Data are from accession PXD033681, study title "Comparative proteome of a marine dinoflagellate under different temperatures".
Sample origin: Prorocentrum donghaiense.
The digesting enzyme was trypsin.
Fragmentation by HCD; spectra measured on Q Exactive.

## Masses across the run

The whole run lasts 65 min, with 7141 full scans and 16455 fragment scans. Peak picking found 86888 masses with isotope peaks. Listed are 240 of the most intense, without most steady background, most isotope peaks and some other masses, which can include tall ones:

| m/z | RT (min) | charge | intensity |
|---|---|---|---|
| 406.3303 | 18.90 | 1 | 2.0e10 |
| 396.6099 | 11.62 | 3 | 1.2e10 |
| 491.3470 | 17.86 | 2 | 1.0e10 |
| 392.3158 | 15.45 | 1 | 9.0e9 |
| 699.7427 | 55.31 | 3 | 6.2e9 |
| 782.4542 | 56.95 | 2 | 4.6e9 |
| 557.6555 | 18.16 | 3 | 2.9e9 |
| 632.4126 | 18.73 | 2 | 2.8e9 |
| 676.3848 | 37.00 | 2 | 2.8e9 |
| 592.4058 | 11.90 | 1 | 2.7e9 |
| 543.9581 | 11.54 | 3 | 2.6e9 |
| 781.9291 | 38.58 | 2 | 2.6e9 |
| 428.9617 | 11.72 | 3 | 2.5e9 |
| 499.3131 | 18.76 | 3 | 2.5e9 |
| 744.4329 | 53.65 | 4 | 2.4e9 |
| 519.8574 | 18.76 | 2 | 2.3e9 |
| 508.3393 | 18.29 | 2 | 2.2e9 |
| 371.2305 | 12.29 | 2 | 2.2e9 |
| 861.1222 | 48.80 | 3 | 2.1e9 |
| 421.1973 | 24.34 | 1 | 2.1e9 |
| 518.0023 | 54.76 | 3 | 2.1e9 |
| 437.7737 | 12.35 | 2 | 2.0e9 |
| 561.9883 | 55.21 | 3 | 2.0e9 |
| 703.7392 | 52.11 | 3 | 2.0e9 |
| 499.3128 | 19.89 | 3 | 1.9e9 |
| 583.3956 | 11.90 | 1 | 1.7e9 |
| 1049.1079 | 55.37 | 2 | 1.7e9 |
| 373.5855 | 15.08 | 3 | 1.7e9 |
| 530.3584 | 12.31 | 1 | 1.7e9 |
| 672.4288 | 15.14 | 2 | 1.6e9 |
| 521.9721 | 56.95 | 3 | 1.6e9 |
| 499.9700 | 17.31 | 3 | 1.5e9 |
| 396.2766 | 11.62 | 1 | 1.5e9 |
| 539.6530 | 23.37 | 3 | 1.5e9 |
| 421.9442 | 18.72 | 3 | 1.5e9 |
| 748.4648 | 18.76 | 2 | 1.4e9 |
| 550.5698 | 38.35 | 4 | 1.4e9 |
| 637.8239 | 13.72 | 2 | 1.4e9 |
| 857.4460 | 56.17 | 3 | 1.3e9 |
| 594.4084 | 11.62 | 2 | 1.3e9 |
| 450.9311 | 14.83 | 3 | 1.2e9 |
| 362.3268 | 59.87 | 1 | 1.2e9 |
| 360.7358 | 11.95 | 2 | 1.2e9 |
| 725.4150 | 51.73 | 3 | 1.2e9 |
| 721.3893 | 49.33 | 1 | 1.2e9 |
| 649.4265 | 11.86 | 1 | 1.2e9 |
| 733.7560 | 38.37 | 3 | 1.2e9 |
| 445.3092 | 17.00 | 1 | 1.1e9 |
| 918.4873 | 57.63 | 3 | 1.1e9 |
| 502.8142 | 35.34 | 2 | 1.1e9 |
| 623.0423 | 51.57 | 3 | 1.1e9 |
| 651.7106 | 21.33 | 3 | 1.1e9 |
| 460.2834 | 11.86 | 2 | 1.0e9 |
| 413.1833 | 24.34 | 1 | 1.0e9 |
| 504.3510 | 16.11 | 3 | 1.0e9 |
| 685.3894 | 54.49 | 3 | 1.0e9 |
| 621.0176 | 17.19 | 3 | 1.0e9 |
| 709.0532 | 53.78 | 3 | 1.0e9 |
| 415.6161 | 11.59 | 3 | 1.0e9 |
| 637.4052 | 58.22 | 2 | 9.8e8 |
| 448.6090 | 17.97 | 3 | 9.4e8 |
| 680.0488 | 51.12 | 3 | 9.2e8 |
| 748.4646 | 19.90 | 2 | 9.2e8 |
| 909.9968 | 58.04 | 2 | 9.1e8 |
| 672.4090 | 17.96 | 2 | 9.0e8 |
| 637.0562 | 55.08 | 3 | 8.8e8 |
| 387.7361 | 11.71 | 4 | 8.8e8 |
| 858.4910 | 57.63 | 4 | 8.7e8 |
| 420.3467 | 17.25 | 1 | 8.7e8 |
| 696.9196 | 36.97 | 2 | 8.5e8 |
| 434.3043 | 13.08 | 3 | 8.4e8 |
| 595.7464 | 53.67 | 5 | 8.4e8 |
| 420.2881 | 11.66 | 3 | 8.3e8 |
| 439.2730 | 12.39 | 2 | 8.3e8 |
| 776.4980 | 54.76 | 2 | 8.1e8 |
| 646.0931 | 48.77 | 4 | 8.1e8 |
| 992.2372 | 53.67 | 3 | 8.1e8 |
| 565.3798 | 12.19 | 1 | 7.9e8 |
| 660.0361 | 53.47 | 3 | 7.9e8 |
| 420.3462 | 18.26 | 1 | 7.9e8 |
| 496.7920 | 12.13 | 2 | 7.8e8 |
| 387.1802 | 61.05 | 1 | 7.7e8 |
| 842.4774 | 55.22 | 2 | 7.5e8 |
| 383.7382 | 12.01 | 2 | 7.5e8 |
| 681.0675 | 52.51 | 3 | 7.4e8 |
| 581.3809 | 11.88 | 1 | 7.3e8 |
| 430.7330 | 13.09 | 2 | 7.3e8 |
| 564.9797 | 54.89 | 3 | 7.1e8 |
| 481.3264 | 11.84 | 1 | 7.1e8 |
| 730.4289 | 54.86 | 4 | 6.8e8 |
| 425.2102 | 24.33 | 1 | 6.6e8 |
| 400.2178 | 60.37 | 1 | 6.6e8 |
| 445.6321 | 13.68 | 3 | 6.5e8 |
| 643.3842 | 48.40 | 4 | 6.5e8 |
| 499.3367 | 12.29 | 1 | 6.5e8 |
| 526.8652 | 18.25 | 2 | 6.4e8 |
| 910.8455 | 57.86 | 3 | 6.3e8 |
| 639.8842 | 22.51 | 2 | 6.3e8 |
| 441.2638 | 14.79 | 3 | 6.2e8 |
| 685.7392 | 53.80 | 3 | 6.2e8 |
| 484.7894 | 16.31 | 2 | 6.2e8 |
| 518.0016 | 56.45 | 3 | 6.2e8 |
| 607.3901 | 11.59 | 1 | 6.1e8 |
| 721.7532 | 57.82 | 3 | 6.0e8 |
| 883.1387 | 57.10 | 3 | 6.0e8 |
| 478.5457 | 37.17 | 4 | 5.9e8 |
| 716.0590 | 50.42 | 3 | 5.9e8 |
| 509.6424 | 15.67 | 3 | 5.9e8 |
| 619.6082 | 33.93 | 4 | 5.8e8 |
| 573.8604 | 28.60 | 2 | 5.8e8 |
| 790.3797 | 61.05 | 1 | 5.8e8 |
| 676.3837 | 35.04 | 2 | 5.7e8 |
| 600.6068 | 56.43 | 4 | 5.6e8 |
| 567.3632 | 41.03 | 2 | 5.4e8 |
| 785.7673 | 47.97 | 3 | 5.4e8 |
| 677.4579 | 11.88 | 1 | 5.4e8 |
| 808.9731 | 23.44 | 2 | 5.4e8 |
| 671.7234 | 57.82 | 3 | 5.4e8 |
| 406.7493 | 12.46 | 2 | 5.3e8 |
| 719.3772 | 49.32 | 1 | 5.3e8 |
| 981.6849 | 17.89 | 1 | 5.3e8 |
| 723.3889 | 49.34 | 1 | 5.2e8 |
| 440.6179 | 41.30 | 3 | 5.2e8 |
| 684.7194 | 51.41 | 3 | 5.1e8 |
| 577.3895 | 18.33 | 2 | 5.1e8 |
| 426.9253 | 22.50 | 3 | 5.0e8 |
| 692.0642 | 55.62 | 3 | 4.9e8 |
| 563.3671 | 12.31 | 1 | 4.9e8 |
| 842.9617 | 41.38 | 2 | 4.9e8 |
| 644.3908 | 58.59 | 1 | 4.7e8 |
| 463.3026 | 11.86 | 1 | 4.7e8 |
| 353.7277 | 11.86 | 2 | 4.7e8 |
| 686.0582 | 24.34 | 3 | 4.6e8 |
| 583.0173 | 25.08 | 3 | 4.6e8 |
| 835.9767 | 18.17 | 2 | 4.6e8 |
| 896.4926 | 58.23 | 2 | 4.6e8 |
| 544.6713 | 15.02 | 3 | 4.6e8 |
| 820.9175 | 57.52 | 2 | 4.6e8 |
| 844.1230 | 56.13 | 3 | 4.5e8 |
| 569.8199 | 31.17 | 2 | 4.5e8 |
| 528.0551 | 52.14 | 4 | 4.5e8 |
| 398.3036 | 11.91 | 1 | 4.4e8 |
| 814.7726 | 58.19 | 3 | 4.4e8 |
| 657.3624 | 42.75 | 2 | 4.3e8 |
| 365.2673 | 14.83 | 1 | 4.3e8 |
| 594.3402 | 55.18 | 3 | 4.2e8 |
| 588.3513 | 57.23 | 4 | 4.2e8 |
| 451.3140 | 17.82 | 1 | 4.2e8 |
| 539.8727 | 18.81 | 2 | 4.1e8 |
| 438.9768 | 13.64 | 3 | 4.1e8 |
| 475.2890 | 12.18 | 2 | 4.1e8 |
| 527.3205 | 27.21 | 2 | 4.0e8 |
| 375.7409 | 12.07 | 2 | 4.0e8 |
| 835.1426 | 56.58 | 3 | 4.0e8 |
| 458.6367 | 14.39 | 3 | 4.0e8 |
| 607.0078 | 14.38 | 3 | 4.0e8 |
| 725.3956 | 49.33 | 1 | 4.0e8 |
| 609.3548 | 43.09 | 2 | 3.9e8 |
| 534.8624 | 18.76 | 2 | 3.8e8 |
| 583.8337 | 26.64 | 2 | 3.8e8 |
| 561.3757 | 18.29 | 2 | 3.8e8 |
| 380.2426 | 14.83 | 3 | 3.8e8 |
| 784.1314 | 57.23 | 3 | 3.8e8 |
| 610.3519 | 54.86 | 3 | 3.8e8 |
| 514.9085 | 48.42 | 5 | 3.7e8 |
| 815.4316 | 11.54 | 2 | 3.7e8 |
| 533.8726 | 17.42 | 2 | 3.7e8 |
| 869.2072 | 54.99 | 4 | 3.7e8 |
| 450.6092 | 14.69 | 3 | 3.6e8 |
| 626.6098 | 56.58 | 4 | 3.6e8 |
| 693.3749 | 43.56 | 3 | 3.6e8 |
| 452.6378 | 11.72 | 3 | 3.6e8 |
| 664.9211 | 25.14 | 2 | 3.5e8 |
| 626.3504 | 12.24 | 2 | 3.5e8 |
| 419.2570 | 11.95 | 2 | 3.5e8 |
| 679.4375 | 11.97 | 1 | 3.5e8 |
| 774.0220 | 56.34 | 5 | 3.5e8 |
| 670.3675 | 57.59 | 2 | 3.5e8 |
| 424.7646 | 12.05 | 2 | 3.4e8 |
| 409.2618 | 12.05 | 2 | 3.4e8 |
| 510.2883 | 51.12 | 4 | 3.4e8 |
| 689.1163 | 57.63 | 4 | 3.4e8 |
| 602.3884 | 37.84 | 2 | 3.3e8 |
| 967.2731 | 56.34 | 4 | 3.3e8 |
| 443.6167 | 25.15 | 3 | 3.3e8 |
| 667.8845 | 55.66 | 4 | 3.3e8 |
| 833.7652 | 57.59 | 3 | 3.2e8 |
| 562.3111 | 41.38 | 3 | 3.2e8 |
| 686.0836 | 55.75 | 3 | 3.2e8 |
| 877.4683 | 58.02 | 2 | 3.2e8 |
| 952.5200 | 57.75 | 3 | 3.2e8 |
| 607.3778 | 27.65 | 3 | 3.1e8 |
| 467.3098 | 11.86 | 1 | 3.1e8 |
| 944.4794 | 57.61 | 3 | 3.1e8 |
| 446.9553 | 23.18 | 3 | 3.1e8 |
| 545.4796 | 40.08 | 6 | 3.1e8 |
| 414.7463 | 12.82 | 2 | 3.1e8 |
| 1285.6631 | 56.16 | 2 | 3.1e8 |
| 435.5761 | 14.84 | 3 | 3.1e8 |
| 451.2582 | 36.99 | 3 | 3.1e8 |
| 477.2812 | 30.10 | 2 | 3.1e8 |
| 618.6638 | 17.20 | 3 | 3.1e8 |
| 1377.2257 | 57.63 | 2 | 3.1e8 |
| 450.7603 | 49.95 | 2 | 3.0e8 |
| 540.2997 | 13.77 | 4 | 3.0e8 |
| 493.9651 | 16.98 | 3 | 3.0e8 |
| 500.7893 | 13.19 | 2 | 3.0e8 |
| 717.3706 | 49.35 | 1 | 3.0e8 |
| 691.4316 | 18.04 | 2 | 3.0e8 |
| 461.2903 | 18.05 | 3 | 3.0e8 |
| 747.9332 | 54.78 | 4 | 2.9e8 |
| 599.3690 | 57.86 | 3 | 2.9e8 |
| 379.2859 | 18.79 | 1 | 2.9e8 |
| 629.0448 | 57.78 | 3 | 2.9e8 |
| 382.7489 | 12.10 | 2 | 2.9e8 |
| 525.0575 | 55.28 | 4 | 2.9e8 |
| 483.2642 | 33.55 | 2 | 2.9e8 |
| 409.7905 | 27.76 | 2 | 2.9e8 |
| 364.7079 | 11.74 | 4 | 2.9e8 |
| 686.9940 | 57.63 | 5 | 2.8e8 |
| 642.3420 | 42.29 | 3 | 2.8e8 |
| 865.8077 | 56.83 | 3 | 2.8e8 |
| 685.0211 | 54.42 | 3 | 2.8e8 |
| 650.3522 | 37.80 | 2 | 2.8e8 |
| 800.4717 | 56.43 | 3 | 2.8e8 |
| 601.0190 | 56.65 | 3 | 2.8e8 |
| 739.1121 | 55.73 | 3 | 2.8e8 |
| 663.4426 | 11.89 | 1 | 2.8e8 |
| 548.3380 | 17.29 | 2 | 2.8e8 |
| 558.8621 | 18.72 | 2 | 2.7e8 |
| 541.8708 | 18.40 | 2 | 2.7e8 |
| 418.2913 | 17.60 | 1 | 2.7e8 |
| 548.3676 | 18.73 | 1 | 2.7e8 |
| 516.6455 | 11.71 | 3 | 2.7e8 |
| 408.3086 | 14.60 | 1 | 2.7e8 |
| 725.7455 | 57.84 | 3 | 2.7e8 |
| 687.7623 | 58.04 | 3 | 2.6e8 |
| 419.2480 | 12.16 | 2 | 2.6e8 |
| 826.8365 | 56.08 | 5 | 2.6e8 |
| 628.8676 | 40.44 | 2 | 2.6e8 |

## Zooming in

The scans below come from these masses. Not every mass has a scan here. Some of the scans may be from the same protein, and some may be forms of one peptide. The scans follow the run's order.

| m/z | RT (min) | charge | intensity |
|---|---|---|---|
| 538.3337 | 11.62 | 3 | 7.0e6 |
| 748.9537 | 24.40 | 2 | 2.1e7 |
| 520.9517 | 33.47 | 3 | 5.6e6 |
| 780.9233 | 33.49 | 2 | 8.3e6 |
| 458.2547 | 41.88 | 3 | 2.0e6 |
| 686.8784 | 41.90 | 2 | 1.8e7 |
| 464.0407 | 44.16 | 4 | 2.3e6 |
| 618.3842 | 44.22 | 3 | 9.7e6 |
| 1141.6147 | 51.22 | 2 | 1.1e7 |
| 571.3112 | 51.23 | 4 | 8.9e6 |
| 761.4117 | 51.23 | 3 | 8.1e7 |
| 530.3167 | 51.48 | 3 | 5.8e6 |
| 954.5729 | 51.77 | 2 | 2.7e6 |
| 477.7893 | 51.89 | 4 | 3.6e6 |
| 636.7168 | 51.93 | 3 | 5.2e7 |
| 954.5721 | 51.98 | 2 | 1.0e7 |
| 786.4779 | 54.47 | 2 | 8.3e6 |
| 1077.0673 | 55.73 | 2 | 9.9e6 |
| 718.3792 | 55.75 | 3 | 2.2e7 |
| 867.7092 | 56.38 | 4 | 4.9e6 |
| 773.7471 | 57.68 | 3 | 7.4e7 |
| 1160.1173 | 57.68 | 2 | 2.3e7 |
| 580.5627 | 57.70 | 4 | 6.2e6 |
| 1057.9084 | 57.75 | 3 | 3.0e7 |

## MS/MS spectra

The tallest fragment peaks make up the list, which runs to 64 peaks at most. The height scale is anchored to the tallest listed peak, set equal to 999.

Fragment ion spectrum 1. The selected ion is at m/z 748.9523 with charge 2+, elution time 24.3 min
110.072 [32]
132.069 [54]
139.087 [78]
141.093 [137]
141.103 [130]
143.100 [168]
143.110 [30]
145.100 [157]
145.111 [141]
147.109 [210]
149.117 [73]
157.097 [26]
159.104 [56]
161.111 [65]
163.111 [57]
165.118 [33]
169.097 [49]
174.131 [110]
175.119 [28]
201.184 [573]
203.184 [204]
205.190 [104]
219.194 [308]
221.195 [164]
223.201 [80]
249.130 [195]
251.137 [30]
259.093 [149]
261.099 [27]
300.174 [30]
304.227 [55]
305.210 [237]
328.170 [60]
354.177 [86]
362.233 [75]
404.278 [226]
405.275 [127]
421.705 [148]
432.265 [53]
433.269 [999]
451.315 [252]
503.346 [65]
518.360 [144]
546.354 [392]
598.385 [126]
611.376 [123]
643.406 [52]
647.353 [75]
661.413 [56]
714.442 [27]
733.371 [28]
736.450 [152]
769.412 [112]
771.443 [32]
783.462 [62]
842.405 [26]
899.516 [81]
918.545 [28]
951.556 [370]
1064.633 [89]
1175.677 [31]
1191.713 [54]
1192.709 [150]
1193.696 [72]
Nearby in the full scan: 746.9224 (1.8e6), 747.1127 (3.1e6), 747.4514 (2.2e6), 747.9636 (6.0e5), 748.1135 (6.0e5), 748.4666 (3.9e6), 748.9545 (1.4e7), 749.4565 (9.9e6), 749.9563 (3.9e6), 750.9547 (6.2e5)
Interpretation: (itraq8)-QLPAGQFK(itraq8)
Estimated confidence: likely
Identified fragments:
whole tag	305.210
int. PAGQ	354.177
a1	405.275
b1	433.269
y1	451.315
a2	518.360
b2	546.354
y2	598.385
b3	643.406
b4	714.442
y4	783.462
b6	899.516
y6	951.556
y7	1064.633

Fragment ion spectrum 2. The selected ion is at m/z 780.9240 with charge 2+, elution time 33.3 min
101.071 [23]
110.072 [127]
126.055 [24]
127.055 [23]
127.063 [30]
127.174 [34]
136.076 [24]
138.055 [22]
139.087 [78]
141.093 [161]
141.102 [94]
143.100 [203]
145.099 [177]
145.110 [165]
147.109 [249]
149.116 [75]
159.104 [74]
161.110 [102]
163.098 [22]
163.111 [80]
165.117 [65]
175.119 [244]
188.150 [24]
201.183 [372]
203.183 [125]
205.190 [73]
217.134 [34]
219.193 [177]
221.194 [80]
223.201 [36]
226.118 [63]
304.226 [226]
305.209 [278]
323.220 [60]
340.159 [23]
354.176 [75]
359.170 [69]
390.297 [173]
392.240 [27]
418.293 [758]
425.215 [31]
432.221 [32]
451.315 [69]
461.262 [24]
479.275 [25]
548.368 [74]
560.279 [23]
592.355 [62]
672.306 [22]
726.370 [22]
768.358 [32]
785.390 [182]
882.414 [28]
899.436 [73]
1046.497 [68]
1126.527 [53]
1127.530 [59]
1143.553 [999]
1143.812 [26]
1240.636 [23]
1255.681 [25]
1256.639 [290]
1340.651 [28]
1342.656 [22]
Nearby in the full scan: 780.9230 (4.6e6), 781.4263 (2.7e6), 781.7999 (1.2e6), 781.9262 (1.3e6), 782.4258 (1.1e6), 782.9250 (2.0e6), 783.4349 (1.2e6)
Interpretation: (itraq8)-LPFNPQQAGER
Estimated confidence: very likely
Identified fragments:
imm(Q)	101.071
y1	175.119
int. NPQ	340.159
int. PQQ	354.176
int. PFN	359.170
a1	390.297
b1	418.293
int. PQQA	425.215
y4	432.221
y5	560.279
y7-NH3	768.358
y7	785.390
y8-NH3	882.414
y8	899.436
y9	1046.497
y10-NH3	1126.527
y10-NH3 isotope	1127.530
y10	1143.553

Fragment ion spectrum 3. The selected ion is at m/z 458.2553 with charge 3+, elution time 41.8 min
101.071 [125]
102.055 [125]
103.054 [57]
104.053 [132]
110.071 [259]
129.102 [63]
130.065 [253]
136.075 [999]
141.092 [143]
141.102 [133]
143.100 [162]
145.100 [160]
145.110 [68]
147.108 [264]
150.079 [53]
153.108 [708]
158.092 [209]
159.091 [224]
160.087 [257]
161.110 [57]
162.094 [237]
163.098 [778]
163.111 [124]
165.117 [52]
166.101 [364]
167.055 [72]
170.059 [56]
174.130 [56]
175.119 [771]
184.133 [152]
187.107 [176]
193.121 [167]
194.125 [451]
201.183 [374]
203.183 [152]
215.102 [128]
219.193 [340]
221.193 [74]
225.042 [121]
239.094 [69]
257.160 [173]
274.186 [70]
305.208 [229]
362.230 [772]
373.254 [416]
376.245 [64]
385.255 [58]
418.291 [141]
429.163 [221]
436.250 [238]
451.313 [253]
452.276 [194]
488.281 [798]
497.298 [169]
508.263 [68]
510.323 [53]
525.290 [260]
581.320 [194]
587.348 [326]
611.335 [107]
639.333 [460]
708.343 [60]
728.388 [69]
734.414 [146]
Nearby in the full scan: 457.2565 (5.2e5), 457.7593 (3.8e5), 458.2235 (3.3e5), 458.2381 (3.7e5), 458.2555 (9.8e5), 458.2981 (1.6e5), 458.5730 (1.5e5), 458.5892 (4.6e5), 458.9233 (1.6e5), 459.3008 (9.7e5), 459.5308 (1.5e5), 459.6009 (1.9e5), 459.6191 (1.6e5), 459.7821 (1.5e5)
Interpretation: (itraq8)-GYNFVDVVR
Estimated confidence: near certain
Identified fragments:
imm(Y)	136.075
y1-NH3	158.092
y1	175.119
y2-NH3	257.160
y2	274.186
b1	362.230
y3	373.254
y4	488.281
a2	497.298
b2	525.290
y5	587.348
a3	611.335
b3	639.333
y6	734.414

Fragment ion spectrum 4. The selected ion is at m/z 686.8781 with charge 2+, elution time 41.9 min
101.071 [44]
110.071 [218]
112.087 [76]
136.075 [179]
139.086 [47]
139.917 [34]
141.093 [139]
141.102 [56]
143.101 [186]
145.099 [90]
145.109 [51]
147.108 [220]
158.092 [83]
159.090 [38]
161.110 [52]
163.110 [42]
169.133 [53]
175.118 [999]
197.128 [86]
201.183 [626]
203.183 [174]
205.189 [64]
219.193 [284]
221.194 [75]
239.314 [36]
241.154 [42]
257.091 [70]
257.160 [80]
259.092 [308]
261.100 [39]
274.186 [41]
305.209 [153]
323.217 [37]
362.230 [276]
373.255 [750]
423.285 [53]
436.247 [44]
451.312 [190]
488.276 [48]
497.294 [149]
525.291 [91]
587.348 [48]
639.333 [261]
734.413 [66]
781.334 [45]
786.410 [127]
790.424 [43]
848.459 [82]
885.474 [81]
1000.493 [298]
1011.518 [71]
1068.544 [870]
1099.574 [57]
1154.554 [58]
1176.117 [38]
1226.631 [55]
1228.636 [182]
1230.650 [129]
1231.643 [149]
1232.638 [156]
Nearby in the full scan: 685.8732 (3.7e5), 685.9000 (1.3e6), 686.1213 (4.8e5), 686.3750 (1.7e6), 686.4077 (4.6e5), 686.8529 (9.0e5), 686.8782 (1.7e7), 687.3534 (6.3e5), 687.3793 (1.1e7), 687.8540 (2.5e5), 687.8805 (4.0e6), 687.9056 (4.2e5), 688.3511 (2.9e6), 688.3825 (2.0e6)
The same neutral mass as scan 3, at another charge and at about the same time. Shared peaks include that scan's b2, b3, y1, y2, y3, y4, y5 and y6.
Interpretation: (itraq8)-GYNFVDVVR
Estimated confidence: near certain
Identified fragments:
imm(R-NH3)	112.087
imm(Y)	136.075
y1-NH3	158.092
y1	175.118
y2-NH3	257.160
y2	274.186
whole tag	305.209
b1	362.230
y3	373.255
y4	488.276
a2	497.294
b2	525.291
y5	587.348
b3	639.333
y6	734.413
b4	786.410
y7	848.459
b5	885.474
b6	1000.493
y8	1011.518
b7	1099.574

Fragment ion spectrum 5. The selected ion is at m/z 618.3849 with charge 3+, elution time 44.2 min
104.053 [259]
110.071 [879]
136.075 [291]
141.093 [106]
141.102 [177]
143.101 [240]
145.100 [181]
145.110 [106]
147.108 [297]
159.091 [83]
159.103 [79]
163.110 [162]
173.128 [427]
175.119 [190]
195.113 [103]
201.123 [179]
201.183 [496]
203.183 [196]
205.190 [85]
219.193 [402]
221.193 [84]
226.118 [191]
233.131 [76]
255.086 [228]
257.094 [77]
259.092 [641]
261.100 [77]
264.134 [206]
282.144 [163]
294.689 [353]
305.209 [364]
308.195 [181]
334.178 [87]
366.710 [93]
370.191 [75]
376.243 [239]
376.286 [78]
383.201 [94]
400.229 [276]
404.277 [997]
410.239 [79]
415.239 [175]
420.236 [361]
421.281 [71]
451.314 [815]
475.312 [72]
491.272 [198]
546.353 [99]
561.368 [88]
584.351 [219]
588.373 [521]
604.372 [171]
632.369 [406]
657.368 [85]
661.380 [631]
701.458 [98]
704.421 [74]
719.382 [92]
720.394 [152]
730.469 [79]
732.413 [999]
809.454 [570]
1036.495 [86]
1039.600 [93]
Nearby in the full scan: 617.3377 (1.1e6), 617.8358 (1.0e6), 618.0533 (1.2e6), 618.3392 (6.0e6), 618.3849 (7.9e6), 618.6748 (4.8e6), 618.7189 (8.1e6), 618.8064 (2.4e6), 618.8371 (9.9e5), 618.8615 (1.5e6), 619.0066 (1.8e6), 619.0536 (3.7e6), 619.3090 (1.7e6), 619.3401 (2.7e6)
Interpretation: (itraq8)-DALGAPPLLLHK(itraq8)
Estimated confidence: near certain
Identified fragments:
imm(H)	110.071
int. GAP	226.118
y2++	294.689
whole tag	305.209
int. PPL	308.195
b1	420.236
y1	451.314
b2	491.272
y7++	561.368
y2	588.373
b4	661.380
y3	701.458
a5	704.421
b5	732.413
b8	1039.600

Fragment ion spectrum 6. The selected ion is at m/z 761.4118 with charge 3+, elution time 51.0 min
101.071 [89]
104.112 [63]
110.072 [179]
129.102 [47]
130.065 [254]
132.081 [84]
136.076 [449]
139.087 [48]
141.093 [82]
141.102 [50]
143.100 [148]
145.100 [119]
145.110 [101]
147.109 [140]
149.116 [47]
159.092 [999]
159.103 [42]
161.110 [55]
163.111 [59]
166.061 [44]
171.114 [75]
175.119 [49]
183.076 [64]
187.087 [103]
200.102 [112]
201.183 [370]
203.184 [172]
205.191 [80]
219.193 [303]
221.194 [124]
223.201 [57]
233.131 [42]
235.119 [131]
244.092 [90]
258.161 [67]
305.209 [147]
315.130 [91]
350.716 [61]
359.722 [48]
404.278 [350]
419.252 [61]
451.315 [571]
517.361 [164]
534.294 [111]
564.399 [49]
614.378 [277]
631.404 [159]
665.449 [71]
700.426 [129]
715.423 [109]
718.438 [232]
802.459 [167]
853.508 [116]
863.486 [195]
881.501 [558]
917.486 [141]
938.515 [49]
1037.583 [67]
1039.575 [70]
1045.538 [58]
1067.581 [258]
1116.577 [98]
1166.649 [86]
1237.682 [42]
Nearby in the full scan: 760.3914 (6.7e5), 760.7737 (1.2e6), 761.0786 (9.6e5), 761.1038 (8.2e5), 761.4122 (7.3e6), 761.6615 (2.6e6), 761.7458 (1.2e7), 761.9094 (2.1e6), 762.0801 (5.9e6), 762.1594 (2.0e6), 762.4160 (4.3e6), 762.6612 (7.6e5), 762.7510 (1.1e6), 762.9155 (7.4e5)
Interpretation: (itraq8)-VLNSYWVAQDSTYK(itraq8)
Estimated confidence: near certain
Identified fragments:
imm(Q)	101.071
imm(Y)	136.076
imm(W)	159.092
int. VA	171.114
int. AQ	200.102
int. QD	244.092
whole tag	305.209
int. AQD	315.130
b1	404.278
y1	451.315
b2	517.361
y2	614.378
b3	631.404
b4-H2O	700.426
y3	715.423
b4	718.438
y4	802.459
a5	853.508
b5-H2O	863.486
b5	881.501
y5	917.486
y6	1045.538
b6	1067.581
y7	1116.577
b7	1166.649
b8	1237.682

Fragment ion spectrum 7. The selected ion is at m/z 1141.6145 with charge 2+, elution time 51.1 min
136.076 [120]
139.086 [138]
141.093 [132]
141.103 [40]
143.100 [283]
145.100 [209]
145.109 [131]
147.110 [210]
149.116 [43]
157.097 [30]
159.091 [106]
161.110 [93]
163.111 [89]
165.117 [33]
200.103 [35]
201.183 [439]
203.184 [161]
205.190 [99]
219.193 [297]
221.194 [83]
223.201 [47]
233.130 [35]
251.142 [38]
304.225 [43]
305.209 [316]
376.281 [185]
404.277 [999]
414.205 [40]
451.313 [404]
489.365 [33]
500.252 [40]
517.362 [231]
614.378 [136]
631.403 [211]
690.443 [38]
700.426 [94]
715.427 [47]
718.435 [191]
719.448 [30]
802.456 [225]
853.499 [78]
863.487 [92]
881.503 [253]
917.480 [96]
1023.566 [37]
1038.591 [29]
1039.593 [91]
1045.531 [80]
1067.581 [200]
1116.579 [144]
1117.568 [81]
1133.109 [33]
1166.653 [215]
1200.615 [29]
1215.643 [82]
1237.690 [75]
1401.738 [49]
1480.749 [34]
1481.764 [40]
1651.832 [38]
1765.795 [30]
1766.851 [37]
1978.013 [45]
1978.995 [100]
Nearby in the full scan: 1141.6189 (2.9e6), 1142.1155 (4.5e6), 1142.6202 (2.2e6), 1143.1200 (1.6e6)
Same neutral mass as scan 6, in a different charge state and at about the same time. Shared peaks include that scan's b8, y1, y2, y3, y4, y5, y6 and y7.
Interpretation: (itraq8)-VLNSYWVAQDSTYK(itraq8)
Estimated confidence: near certain
Identified fragments:
imm(Y)	136.076
imm(W)	159.091
int. AQ	200.103
whole tag	305.209
a1	376.281
b1	404.277
y1	451.313
a2	489.365
b2	517.362
y2	614.378
b3	631.403
a4	690.443
b4-H2O	700.426
y3	715.427
b4	718.435
y4	802.456
a5	853.499
b5-H2O	863.487
b5	881.503
y5	917.480
y6	1045.531
b6	1067.581
y7	1116.579
precursor-NH3++	1133.109
b7	1166.653
y8	1215.643
b8	1237.690
y9	1401.738
b10	1480.749
b10 isotope	1481.764
y11	1651.832

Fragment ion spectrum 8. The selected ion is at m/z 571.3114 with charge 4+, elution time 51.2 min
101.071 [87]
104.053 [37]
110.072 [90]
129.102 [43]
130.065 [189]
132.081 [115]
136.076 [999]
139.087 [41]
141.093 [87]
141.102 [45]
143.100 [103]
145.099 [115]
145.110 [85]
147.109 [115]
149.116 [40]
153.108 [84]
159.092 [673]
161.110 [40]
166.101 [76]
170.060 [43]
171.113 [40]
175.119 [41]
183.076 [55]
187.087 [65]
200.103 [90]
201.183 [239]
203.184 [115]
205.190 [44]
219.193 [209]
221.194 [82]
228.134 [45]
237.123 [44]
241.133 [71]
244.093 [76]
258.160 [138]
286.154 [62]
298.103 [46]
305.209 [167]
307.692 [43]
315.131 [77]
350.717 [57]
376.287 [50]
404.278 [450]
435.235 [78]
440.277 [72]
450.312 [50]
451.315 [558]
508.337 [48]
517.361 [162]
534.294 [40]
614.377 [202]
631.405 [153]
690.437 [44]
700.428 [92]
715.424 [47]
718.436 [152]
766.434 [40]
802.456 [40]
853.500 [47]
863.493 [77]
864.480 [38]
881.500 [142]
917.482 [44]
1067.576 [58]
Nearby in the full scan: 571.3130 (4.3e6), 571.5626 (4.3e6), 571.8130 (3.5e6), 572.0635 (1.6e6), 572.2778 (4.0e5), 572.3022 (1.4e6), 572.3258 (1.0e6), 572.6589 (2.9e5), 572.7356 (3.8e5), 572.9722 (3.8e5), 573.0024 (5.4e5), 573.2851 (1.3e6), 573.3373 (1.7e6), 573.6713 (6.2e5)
Same neutral mass as scan 7, at another charge and at about the same time. Shared peaks include scan 7's b4, b5, b6, y1, y2, y3, y4 and y5.
Interpretation: (itraq8)-VLNSYWVAQDSTYK(itraq8)
Estimated confidence: near certain
Identified fragments:
imm(Q)	101.071
imm(Y)	136.076
imm(W)	159.092
int. VA	171.113
int. AQ	200.103
int. LN	228.134
int. QD	244.093
int. WV-CO	258.160
int. WV	286.154
whole tag	305.209
y2++	307.692
int. AQD	315.131
a1	376.287
b1	404.278
y1	451.315
b2	517.361
y2	614.377
b3	631.405
a4	690.437
b4-H2O	700.428
y3	715.424
b4	718.436
y4	802.456
a5	853.500
b5-H2O	863.493
b5	881.500
y5	917.482
b6	1067.576

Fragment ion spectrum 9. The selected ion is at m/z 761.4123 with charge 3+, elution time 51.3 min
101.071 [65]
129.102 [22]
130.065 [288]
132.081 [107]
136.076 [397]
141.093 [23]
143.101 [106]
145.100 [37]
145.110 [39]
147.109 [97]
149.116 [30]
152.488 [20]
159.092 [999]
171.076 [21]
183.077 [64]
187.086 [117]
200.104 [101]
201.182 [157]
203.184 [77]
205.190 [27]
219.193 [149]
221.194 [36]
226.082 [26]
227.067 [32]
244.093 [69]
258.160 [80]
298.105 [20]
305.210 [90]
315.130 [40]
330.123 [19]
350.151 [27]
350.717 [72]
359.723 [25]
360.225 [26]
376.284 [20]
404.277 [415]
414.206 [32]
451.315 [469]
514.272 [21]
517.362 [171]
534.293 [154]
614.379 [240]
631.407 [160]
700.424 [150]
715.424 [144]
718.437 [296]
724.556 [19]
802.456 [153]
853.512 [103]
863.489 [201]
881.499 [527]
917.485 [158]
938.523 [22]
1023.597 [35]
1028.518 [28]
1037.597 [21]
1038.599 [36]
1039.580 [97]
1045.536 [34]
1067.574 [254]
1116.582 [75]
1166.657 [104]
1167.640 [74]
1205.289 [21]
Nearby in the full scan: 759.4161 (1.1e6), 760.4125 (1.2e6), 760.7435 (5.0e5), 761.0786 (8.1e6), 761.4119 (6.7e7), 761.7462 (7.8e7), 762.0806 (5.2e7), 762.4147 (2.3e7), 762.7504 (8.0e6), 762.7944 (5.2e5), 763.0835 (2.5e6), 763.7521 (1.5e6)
The same neutral mass as scan 7, at another charge and at about the same time. Recurring here: that scan's b7, y1, y2, y3, y4, y5, y6 and y7.
Interpretation: (itraq8)-VLNSYWVAQDSTYK(itraq8)
Estimated confidence: near certain
Identified fragments:
imm(Q)	101.071
imm(Y)	136.076
imm(W)	159.092
int. AQ	200.104
int. QD	244.093
whole tag	305.210
int. AQD	315.130
a1	376.284
b1	404.277
y1	451.315
y6-H2O++	514.272
b2	517.362
y2	614.379
b3	631.407
b4-H2O	700.424
y3	715.424
b4	718.437
y4	802.456
b5-H2O	863.489
b5	881.499
y5	917.485
y6-NH3	1028.518
a6	1039.580
y6	1045.536
b6	1067.574
y7	1116.582
b7	1166.657

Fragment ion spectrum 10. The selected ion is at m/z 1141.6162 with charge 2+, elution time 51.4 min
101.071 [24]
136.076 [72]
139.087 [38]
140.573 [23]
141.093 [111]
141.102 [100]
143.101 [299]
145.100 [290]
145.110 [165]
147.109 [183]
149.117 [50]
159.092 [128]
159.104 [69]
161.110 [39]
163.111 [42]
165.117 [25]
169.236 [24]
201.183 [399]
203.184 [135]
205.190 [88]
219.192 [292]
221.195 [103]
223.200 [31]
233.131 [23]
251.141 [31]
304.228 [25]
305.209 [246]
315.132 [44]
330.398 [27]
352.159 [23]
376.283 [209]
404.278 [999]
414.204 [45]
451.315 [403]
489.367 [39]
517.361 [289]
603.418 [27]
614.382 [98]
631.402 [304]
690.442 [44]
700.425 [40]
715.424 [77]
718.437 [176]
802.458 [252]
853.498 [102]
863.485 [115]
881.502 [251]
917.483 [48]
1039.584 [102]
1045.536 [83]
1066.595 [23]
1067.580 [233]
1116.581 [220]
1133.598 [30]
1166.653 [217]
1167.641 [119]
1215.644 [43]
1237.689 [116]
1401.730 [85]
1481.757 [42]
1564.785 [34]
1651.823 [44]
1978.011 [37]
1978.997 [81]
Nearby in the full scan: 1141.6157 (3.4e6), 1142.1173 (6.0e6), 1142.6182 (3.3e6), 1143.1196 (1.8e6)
The same neutral mass as scan 8, in a different charge state and at about the same time. Shared peaks include scan 8's b4, b5, b6, y1, y2, y3, y4 and y5.
Interpretation: (itraq8)-VLNSYWVAQDSTYK(itraq8)
Estimated confidence: near certain
Identified fragments:
imm(Q)	101.071
imm(Y)	136.076
imm(W)	159.092
whole tag	305.209
a1	376.283
b1	404.278
y1	451.315
a2	489.367
b2	517.361
a3	603.418
y2	614.382
b3	631.402
a4	690.442
b4-H2O	700.425
y3	715.424
b4	718.437
y4	802.458
b5-H2O	863.485
b5	881.502
y5	917.483
a6	1039.584
y6	1045.536
b6	1067.580
y7	1116.581
b7	1166.653
y8	1215.644
b8	1237.689
y9	1401.730
y10	1564.785
y11	1651.823

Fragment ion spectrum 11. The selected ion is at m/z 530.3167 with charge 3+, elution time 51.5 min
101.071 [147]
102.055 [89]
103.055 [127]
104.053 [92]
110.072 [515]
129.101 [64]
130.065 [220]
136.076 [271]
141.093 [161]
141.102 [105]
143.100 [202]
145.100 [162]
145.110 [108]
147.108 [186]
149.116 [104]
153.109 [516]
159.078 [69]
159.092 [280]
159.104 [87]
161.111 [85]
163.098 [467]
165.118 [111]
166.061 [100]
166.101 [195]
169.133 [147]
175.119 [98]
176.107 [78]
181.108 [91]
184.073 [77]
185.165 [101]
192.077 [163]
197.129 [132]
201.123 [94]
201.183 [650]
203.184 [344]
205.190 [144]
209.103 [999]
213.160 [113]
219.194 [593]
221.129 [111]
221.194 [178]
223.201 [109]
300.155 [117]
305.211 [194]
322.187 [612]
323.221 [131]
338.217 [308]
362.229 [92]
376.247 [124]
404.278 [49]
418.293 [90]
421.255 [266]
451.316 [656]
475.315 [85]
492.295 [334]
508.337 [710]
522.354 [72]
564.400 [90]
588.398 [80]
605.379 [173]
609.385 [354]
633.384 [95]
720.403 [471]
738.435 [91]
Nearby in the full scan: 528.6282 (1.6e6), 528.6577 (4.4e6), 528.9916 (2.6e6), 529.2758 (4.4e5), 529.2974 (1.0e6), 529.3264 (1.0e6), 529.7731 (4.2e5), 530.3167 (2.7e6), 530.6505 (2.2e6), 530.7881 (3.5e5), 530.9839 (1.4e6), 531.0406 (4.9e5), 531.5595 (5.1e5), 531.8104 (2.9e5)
Interpretation: AHIVALDIFTGK(itraq8)
Estimated confidence: near certain
Identified fragments:
imm(H)	110.072
a2	181.108
b2	209.103
int. ALD	300.155
whole tag	305.211
b3	322.187
b4	421.255
y1	451.316
b5	492.295
y2	508.337
b6	605.379
y3	609.385
b7	720.403
y4-H2O	738.435

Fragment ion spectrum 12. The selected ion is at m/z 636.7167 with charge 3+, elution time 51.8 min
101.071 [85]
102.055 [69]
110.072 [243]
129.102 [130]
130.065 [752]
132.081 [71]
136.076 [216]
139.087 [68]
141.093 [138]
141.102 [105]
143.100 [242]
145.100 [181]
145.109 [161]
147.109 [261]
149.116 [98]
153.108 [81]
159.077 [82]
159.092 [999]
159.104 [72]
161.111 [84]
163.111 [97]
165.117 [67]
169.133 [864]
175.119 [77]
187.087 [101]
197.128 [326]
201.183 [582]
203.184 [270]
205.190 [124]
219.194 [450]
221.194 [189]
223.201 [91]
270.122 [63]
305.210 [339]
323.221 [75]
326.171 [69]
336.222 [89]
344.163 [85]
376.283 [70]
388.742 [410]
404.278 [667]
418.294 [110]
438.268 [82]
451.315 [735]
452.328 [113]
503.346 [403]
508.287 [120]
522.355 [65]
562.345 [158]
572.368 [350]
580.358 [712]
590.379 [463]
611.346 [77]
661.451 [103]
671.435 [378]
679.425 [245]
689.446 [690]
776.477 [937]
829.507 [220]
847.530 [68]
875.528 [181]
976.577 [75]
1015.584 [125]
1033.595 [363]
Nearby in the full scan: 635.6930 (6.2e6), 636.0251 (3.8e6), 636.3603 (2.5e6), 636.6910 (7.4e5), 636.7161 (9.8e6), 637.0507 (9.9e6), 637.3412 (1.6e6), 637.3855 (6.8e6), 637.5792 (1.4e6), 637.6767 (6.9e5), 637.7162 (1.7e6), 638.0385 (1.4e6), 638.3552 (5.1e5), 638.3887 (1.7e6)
Interpretation: (itraq8)-VVSVWTGVPVEK(itraq8)
Estimated confidence: near certain
Identified fragments:
imm(E)	102.055
int. TG	159.077
imm(W)	159.092
int. VP-CO	169.133
int. VP	197.128
whole tag	305.210
int. PVE	326.171
a1	376.283
y4++	388.742
b1	404.278
y1	451.315
b2	503.346
y2-H2O	562.345
b3-H2O	572.368
y2	580.358
b3	590.379
a4	661.451
b4-H2O	671.435
y3	679.425
b4	689.446
y4	776.477
a5	847.530
b5	875.528
b6	976.577
b7-H2O	1015.584
b7	1033.595

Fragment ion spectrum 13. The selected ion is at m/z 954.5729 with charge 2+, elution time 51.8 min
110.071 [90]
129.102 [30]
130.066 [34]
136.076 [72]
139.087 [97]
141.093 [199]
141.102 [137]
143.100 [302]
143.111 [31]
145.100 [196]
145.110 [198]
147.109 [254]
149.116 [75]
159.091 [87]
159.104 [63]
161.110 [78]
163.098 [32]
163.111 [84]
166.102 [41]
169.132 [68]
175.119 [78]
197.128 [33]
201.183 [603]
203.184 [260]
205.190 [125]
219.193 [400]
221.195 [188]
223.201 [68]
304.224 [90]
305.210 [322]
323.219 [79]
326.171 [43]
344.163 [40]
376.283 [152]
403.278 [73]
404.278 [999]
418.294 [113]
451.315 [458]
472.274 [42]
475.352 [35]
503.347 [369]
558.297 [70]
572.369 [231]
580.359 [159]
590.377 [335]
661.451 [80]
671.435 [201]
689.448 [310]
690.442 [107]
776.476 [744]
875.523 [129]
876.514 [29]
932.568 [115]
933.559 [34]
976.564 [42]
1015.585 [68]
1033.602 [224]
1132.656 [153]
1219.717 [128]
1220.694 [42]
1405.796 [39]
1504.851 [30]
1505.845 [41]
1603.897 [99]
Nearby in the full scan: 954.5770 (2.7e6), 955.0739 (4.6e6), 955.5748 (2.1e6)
Same neutral mass as scan 12, at another charge and at about the same time. The peaks in common include that scan's b3, b4, b5, b6, b7, y1, y2 and y4.
Interpretation: (itraq8)-VVSVWTGVPVEK(itraq8)
Estimated confidence: near certain
Identified fragments:
imm(W)	159.091
int. VP-CO	169.132
int. VP	197.128
whole tag	305.210
int. PVE	326.171
a1	376.283
b1	404.278
y1	451.315
a2	475.352
b2	503.347
b3-H2O	572.369
y2	580.359
b3	590.377
a4	661.451
b4-H2O	671.435
b4	689.448
y4	776.476
b5	875.523
y6	932.568
b6	976.564
b7-H2O	1015.585
b7	1033.602
b8	1132.656
y10	1405.796
y11	1504.851
y11 isotope	1505.845

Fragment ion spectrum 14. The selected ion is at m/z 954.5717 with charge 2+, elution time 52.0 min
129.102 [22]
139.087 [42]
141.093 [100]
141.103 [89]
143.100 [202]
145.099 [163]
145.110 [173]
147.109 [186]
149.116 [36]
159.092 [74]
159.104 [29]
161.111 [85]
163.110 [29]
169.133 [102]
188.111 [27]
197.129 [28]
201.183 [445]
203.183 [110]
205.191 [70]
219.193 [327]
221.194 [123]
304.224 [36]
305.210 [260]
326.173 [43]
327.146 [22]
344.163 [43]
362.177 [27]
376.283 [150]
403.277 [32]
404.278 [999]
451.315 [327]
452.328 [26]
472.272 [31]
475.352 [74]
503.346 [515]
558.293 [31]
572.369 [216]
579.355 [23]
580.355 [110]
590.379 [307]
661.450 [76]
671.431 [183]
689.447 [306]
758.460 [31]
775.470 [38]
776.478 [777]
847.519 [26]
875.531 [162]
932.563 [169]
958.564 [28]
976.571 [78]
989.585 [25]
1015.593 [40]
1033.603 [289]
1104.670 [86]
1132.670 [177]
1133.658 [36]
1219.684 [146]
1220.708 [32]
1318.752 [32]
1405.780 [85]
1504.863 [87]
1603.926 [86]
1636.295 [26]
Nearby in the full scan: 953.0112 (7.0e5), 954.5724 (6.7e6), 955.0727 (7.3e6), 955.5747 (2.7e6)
Same neutral mass as scan 12, in a different charge state and at about the same time. Recurring here: scan 12's b3, b4, b5, b6, b7, y1, y2 and y4.
Interpretation: (itraq8)-VVSVWTGVPVEK(itraq8)
Estimated confidence: near certain
Identified fragments:
imm(W)	159.092
int. VP-CO	169.133
int. VP	197.129
whole tag	305.210
a1	376.283
b1	404.278
y1	451.315
a2	475.352
b2	503.346
b3-H2O	572.369
y2	580.355
b3	590.379
a4	661.450
b4-H2O	671.431
b4	689.447
y4-H2O	758.460
y4	776.478
b5	875.531
y6	932.563
b6-H2O	958.564
b6	976.571
b7-H2O	1015.593
b7	1033.603
a8	1104.670
b8	1132.670
y8	1219.684
y9	1318.752
y10	1405.780
y11	1504.863

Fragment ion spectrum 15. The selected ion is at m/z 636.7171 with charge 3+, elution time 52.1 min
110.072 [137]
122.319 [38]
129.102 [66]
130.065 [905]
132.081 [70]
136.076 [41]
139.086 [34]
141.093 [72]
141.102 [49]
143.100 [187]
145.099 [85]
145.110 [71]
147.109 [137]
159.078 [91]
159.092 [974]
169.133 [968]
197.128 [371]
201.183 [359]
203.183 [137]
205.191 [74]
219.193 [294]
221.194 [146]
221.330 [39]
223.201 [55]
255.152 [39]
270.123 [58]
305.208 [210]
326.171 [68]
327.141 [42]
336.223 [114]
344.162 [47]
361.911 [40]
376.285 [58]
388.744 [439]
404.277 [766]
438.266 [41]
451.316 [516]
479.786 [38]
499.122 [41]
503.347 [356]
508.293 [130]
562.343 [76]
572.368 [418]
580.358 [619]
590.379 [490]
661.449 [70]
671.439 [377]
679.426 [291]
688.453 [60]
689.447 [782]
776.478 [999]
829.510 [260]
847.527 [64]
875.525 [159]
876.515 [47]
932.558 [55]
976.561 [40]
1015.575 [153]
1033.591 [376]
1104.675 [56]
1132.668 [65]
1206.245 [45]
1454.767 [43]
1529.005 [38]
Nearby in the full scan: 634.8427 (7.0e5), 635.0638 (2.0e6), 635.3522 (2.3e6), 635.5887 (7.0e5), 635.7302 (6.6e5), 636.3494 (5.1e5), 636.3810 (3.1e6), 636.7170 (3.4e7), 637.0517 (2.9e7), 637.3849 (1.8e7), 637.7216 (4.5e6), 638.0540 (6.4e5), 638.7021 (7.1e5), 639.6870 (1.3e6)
The same neutral mass as scan 14, in a different charge state and at about the same time. Recurring here: scan 14's b3, b4, b5, b7, b8, y1, y2 and y4.
Interpretation: (itraq8)-VVSVWTGVPVEK(itraq8)
Estimated confidence: near certain
Identified fragments:
imm(W)	159.092
int. VP-CO	169.133
int. VP	197.128
int. PVE	326.171
a1	376.285
y4++	388.744
b1	404.277
y1	451.316
b2	503.347
y2-H2O	562.343
b3-H2O	572.368
y2	580.358
b3	590.379
a4	661.449
b4-H2O	671.439
y3	679.426
b4	689.447
y4	776.478
a5	847.527
b5	875.525
b7-H2O	1015.575
b7	1033.591
b8	1132.668

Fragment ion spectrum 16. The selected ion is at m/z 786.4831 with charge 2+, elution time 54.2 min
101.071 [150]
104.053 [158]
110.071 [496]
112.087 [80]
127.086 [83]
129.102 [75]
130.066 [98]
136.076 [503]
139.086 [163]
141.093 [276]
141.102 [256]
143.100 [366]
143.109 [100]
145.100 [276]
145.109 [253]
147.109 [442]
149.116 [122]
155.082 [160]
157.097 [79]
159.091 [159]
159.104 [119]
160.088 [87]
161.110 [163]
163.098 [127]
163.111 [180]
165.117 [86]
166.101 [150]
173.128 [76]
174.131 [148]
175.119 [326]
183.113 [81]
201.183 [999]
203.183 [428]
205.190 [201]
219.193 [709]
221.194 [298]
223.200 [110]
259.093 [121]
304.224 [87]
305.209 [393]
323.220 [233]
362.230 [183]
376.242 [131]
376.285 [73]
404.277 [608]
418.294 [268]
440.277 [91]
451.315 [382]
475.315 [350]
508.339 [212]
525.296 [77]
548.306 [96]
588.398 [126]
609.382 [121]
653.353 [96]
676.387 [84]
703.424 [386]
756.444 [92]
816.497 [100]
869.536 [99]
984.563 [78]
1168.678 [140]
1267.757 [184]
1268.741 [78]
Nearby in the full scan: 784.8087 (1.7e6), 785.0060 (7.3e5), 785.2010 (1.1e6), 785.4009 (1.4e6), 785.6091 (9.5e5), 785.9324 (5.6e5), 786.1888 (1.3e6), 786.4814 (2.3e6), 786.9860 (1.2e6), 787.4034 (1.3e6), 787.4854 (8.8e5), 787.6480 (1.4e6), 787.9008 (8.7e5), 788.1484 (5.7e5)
Against scan 11, the neutral mass is about 16.98 Da lighter. Shared peaks include that scan's y1, y2 and y3. Moved by the same mass: scan 11's b4 to 404.277 (b1 here), b5 to 475.315 (b2 here), b6 to 588.398 (b3 here), b7 to 703.424 (b4 here).
Interpretation: (itraq8)-VALDIFTGK(itraq8)
Estimated confidence: near certain
Identified fragments:
whole tag	305.209
a1	376.285
b1	404.277
y1	451.315
b2	475.315
y2	508.339
b3	588.398
y3	609.382
b4	703.424
y4	756.444
y5	869.536
y6	984.563
y8	1168.678

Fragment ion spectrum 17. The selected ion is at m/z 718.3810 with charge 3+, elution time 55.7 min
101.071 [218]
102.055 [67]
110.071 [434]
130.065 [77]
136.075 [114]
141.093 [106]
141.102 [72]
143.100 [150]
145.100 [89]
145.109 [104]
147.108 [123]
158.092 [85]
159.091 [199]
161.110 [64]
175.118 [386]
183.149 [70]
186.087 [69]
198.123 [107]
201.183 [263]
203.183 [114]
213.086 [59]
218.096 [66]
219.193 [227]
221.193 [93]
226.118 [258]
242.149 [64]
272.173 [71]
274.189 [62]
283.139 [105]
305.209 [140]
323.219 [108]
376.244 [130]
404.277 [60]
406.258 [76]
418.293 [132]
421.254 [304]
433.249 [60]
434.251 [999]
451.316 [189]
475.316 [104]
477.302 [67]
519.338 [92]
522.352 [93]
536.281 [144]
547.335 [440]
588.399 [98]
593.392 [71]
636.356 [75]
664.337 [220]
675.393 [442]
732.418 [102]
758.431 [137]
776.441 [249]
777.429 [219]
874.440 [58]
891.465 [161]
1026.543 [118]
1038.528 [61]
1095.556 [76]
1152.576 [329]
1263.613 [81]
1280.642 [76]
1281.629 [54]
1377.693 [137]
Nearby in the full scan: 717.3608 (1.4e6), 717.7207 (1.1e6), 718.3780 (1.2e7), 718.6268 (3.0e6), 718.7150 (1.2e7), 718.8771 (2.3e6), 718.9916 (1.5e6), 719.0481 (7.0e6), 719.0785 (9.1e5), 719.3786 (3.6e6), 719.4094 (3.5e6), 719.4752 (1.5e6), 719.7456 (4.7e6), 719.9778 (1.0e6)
Interpretation: (itraq8)-EIQTPQGGFNLQDFVR
Estimated confidence: near certain
Identified fragments:
imm(Q)	101.071
imm(E)	102.055
y1-NH3	158.092
y1	175.118
int. QG	186.087
int. PQ-CO	198.123
int. PQ	226.118
int. IQ	242.149
y2	274.189
int. PQG	283.139
a1	406.258
y3	421.254
b1	434.251
a2	519.338
y4	536.281
b2	547.335
y5	664.337
b3	675.393
b4-H2O	758.431
b4	776.441
y6	777.429
y7-NH3	874.440
y7	891.465
y8	1038.528
y9	1095.556
y10	1152.576
y11-NH3	1263.613
y11	1280.642
y12	1377.693

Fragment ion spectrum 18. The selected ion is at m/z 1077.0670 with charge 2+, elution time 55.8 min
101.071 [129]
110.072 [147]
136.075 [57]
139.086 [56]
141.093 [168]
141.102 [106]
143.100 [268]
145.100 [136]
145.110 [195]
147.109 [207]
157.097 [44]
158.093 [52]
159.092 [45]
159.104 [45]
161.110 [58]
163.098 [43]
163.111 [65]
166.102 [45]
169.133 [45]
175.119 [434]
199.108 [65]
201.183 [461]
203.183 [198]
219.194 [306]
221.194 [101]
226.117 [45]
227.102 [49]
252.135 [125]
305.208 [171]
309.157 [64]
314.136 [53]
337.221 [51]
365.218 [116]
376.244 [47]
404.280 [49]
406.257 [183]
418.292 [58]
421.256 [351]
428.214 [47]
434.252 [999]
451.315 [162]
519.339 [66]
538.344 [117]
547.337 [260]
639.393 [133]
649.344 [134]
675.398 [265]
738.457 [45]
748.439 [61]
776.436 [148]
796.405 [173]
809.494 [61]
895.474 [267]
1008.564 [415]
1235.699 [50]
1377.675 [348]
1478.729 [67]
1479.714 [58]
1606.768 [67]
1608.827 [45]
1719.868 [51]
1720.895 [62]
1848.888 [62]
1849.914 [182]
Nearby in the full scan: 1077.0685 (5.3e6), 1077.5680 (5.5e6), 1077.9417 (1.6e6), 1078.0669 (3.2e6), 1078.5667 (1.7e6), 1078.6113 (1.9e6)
Same neutral mass as scan 17, at another charge and at about the same time. Recurring here: that scan's b1, b2, b3, b4, y1, y3 and y12.
Interpretation: (itraq8)-EIQTPQGGFNLQDFVR
Estimated confidence: very likely
Identified fragments:
imm(Q)	101.071
y1-NH3	158.093
y1	175.119
whole tag	305.208
a1	406.257
y3	421.256
b1	434.252
a2	519.339
b2	547.337
b3	675.398
b4	776.436
y12	1377.675
y13	1478.729
y14	1606.768
y15	1719.868

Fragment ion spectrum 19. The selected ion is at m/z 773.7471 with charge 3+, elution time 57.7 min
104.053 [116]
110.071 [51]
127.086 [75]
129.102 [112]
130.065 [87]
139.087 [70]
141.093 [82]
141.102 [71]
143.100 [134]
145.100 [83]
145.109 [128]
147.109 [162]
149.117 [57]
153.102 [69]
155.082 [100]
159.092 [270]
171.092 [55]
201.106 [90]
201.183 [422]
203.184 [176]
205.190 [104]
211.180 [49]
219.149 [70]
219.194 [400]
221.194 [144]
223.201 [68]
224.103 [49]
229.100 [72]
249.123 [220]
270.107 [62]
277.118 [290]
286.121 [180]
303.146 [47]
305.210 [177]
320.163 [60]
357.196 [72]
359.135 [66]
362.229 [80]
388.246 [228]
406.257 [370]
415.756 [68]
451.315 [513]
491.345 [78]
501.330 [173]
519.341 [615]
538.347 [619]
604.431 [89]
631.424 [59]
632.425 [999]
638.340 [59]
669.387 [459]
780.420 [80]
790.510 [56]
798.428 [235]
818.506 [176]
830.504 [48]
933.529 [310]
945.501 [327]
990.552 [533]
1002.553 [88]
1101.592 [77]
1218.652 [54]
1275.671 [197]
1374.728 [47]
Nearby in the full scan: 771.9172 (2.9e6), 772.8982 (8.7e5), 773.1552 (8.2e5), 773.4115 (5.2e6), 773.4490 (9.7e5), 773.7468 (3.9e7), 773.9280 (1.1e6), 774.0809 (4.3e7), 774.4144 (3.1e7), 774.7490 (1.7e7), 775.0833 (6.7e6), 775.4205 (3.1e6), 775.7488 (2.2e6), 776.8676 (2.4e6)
Interpretation: (itraq8)-TILWN(deam)GPMGVFEMSK(itraq8)
Estimated confidence: near certain
Identified fragments:
imm(M)	104.053
int. GP-CO	127.086
int. GP	155.082
imm(W)	159.092
int. PM-CO	201.106
int. PM	229.100
int. FE-CO	249.123
int. N(deam)GP	270.107
int. FE	277.118
int. GPM	286.121
whole tag	305.210
int. WN(deam)G	359.135
b1	406.257
y1	451.315
a2	491.345
b2-H2O	501.330
b2	519.341
y2	538.347
a3	604.431
b3	632.425
y3	669.387
y4-H2O	780.420
a4	790.510
y4	798.428
b4	818.506
b5	933.529
y5	945.501
b6	990.552
y7	1101.592
b8	1218.652
b9	1275.671
b10	1374.728

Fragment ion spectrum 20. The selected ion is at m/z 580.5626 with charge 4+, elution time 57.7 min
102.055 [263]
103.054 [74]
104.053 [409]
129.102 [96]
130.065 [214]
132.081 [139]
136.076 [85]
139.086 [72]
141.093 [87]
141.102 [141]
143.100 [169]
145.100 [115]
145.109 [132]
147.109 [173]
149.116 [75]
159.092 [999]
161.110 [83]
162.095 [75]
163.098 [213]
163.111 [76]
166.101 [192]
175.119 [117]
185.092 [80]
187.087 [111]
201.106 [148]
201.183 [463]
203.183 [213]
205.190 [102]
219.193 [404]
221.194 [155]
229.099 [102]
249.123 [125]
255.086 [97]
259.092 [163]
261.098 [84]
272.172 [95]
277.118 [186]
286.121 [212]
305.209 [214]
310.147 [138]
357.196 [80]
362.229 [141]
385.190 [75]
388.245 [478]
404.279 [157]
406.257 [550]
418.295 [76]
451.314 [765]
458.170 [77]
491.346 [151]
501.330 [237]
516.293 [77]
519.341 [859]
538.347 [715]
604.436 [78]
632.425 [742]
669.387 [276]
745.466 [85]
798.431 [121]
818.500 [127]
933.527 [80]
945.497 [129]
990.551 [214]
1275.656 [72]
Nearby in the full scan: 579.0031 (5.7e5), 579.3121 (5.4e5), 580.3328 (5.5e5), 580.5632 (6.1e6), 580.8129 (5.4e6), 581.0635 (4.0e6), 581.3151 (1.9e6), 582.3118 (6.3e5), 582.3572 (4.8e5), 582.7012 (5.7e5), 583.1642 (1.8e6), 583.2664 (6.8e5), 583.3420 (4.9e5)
Same neutral mass as scan 19, in a different charge state and at about the same time. Shared peaks include scan 19's b5, b6, b9, y1, y2, y3, y4 and y5.
Interpretation: (itraq8)-TILWN(deam)GPMGVFEMSK(itraq8)
Estimated confidence: near certain
Identified fragments:
imm(E)	102.055
imm(M)	104.053
imm(W)	159.092
int. PM-CO	201.106
int. PM	229.099
int. FE-CO	249.123
int. FE	277.118
int. GPM	286.121
whole tag	305.209
int. PMGV	385.190
b1	406.257
y1	451.314
a2	491.346
b2-H2O	501.330
b2	519.341
y2	538.347
a3	604.436
b3	632.425
y3	669.387
y4	798.431
b4	818.500
b5	933.527
y5	945.497
b6	990.551
b9	1275.656

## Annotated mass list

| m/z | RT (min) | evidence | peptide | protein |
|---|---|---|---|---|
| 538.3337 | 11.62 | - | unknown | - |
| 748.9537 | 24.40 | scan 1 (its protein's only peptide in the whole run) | (itraq8)-QLPAGQFK(itraq8) (uncertain) | Uncharacterized protein (A0ABN9X5P8), if the peptide is right (rests on one peptide) |
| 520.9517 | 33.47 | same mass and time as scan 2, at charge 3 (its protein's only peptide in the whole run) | (itraq8)-LPFNPQQAGER | HTH OST-type domain-containing protein (A0ABN9TU88) (rests on one peptide) |
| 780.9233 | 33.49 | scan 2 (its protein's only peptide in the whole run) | (itraq8)-LPFNPQQAGER | HTH OST-type domain-containing protein (A0ABN9TU88) (rests on one peptide) |
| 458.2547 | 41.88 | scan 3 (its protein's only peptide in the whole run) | (itraq8)-GYNFVDVVR | Uncharacterized protein (A0ABN9S094) (rests on one peptide) |
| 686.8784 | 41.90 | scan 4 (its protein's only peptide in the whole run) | (itraq8)-GYNFVDVVR | Uncharacterized protein (A0ABN9S094) (rests on one peptide) |
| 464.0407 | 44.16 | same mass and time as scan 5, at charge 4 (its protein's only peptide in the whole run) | (itraq8)-DALGAPPLLLHK(itraq8) | ANK_REP_REGION domain-containing protein (A0ABN9VKE6) (rests on one peptide) |
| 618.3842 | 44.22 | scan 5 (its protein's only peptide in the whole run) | (itraq8)-DALGAPPLLLHK(itraq8) | ANK_REP_REGION domain-containing protein (A0ABN9VKE6) (rests on one peptide) |
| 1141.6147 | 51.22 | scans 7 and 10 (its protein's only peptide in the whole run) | (itraq8)-VLNSYWVAQDSTYK(itraq8) | Ribosomal protein L15 (A0ABN9UCV3) (rests on one peptide) |
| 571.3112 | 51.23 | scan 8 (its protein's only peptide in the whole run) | (itraq8)-VLNSYWVAQDSTYK(itraq8) | Ribosomal protein L15 (A0ABN9UCV3) (rests on one peptide) |
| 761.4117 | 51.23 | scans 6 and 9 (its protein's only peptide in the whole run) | (itraq8)-VLNSYWVAQDSTYK(itraq8) | Ribosomal protein L15 (A0ABN9UCV3) (rests on one peptide) |
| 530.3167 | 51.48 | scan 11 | AHIVALDIFTGK(itraq8) | Translation initiation factor 5A C-terminal domain-containing protein (A0ABN9PDB6) |
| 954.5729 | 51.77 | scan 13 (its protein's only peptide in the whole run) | (itraq8)-VVSVWTGVPVEK(itraq8) | Uncharacterized protein (A0ABN9QL59) (rests on one peptide) |
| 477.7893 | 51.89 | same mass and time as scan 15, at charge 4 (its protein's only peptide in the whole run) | (itraq8)-VVSVWTGVPVEK(itraq8) | Uncharacterized protein (A0ABN9QL59) (rests on one peptide) |
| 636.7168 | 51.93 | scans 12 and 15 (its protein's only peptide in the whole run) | (itraq8)-VVSVWTGVPVEK(itraq8) | Uncharacterized protein (A0ABN9QL59) (rests on one peptide) |
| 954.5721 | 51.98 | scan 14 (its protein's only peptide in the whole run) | (itraq8)-VVSVWTGVPVEK(itraq8) | Uncharacterized protein (A0ABN9QL59) (rests on one peptide) |
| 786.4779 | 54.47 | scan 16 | (itraq8)-VALDIFTGK(itraq8) | Translation initiation factor 5A C-terminal domain-containing protein (A0ABN9PDB6) |
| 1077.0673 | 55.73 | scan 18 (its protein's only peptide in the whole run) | (itraq8)-EIQTPQGGFNLQDFVR | Starch synthase catalytic domain-containing protein (A0ABN9U503) (rests on one peptide) |
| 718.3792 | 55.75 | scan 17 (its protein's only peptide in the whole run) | (itraq8)-EIQTPQGGFNLQDFVR | Starch synthase catalytic domain-containing protein (A0ABN9U503) (rests on one peptide) |
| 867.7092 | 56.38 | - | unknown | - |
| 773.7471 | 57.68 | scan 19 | (itraq8)-TILWN(deam)GPMGVFEMSK(itraq8) | Phosphoglycerate kinase (A0ABN9VWM9) |
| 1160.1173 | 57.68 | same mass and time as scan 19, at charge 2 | (itraq8)-TILWN(deam)GPMGVFEMSK(itraq8) | Phosphoglycerate kinase (A0ABN9VWM9) |
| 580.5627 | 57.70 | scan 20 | (itraq8)-TILWN(deam)GPMGVFEMSK(itraq8) | Phosphoglycerate kinase (A0ABN9VWM9) |
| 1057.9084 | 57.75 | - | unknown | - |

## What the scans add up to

- Scans 11 and 16: 2 peptides of Translation initiation factor 5A C-terminal domain-containing protein (PCOR1329_LOCUS1381, A0ABN9PDB6, Prorocentrum cordatum). These scans cover residues 58-69 of its 621 residues.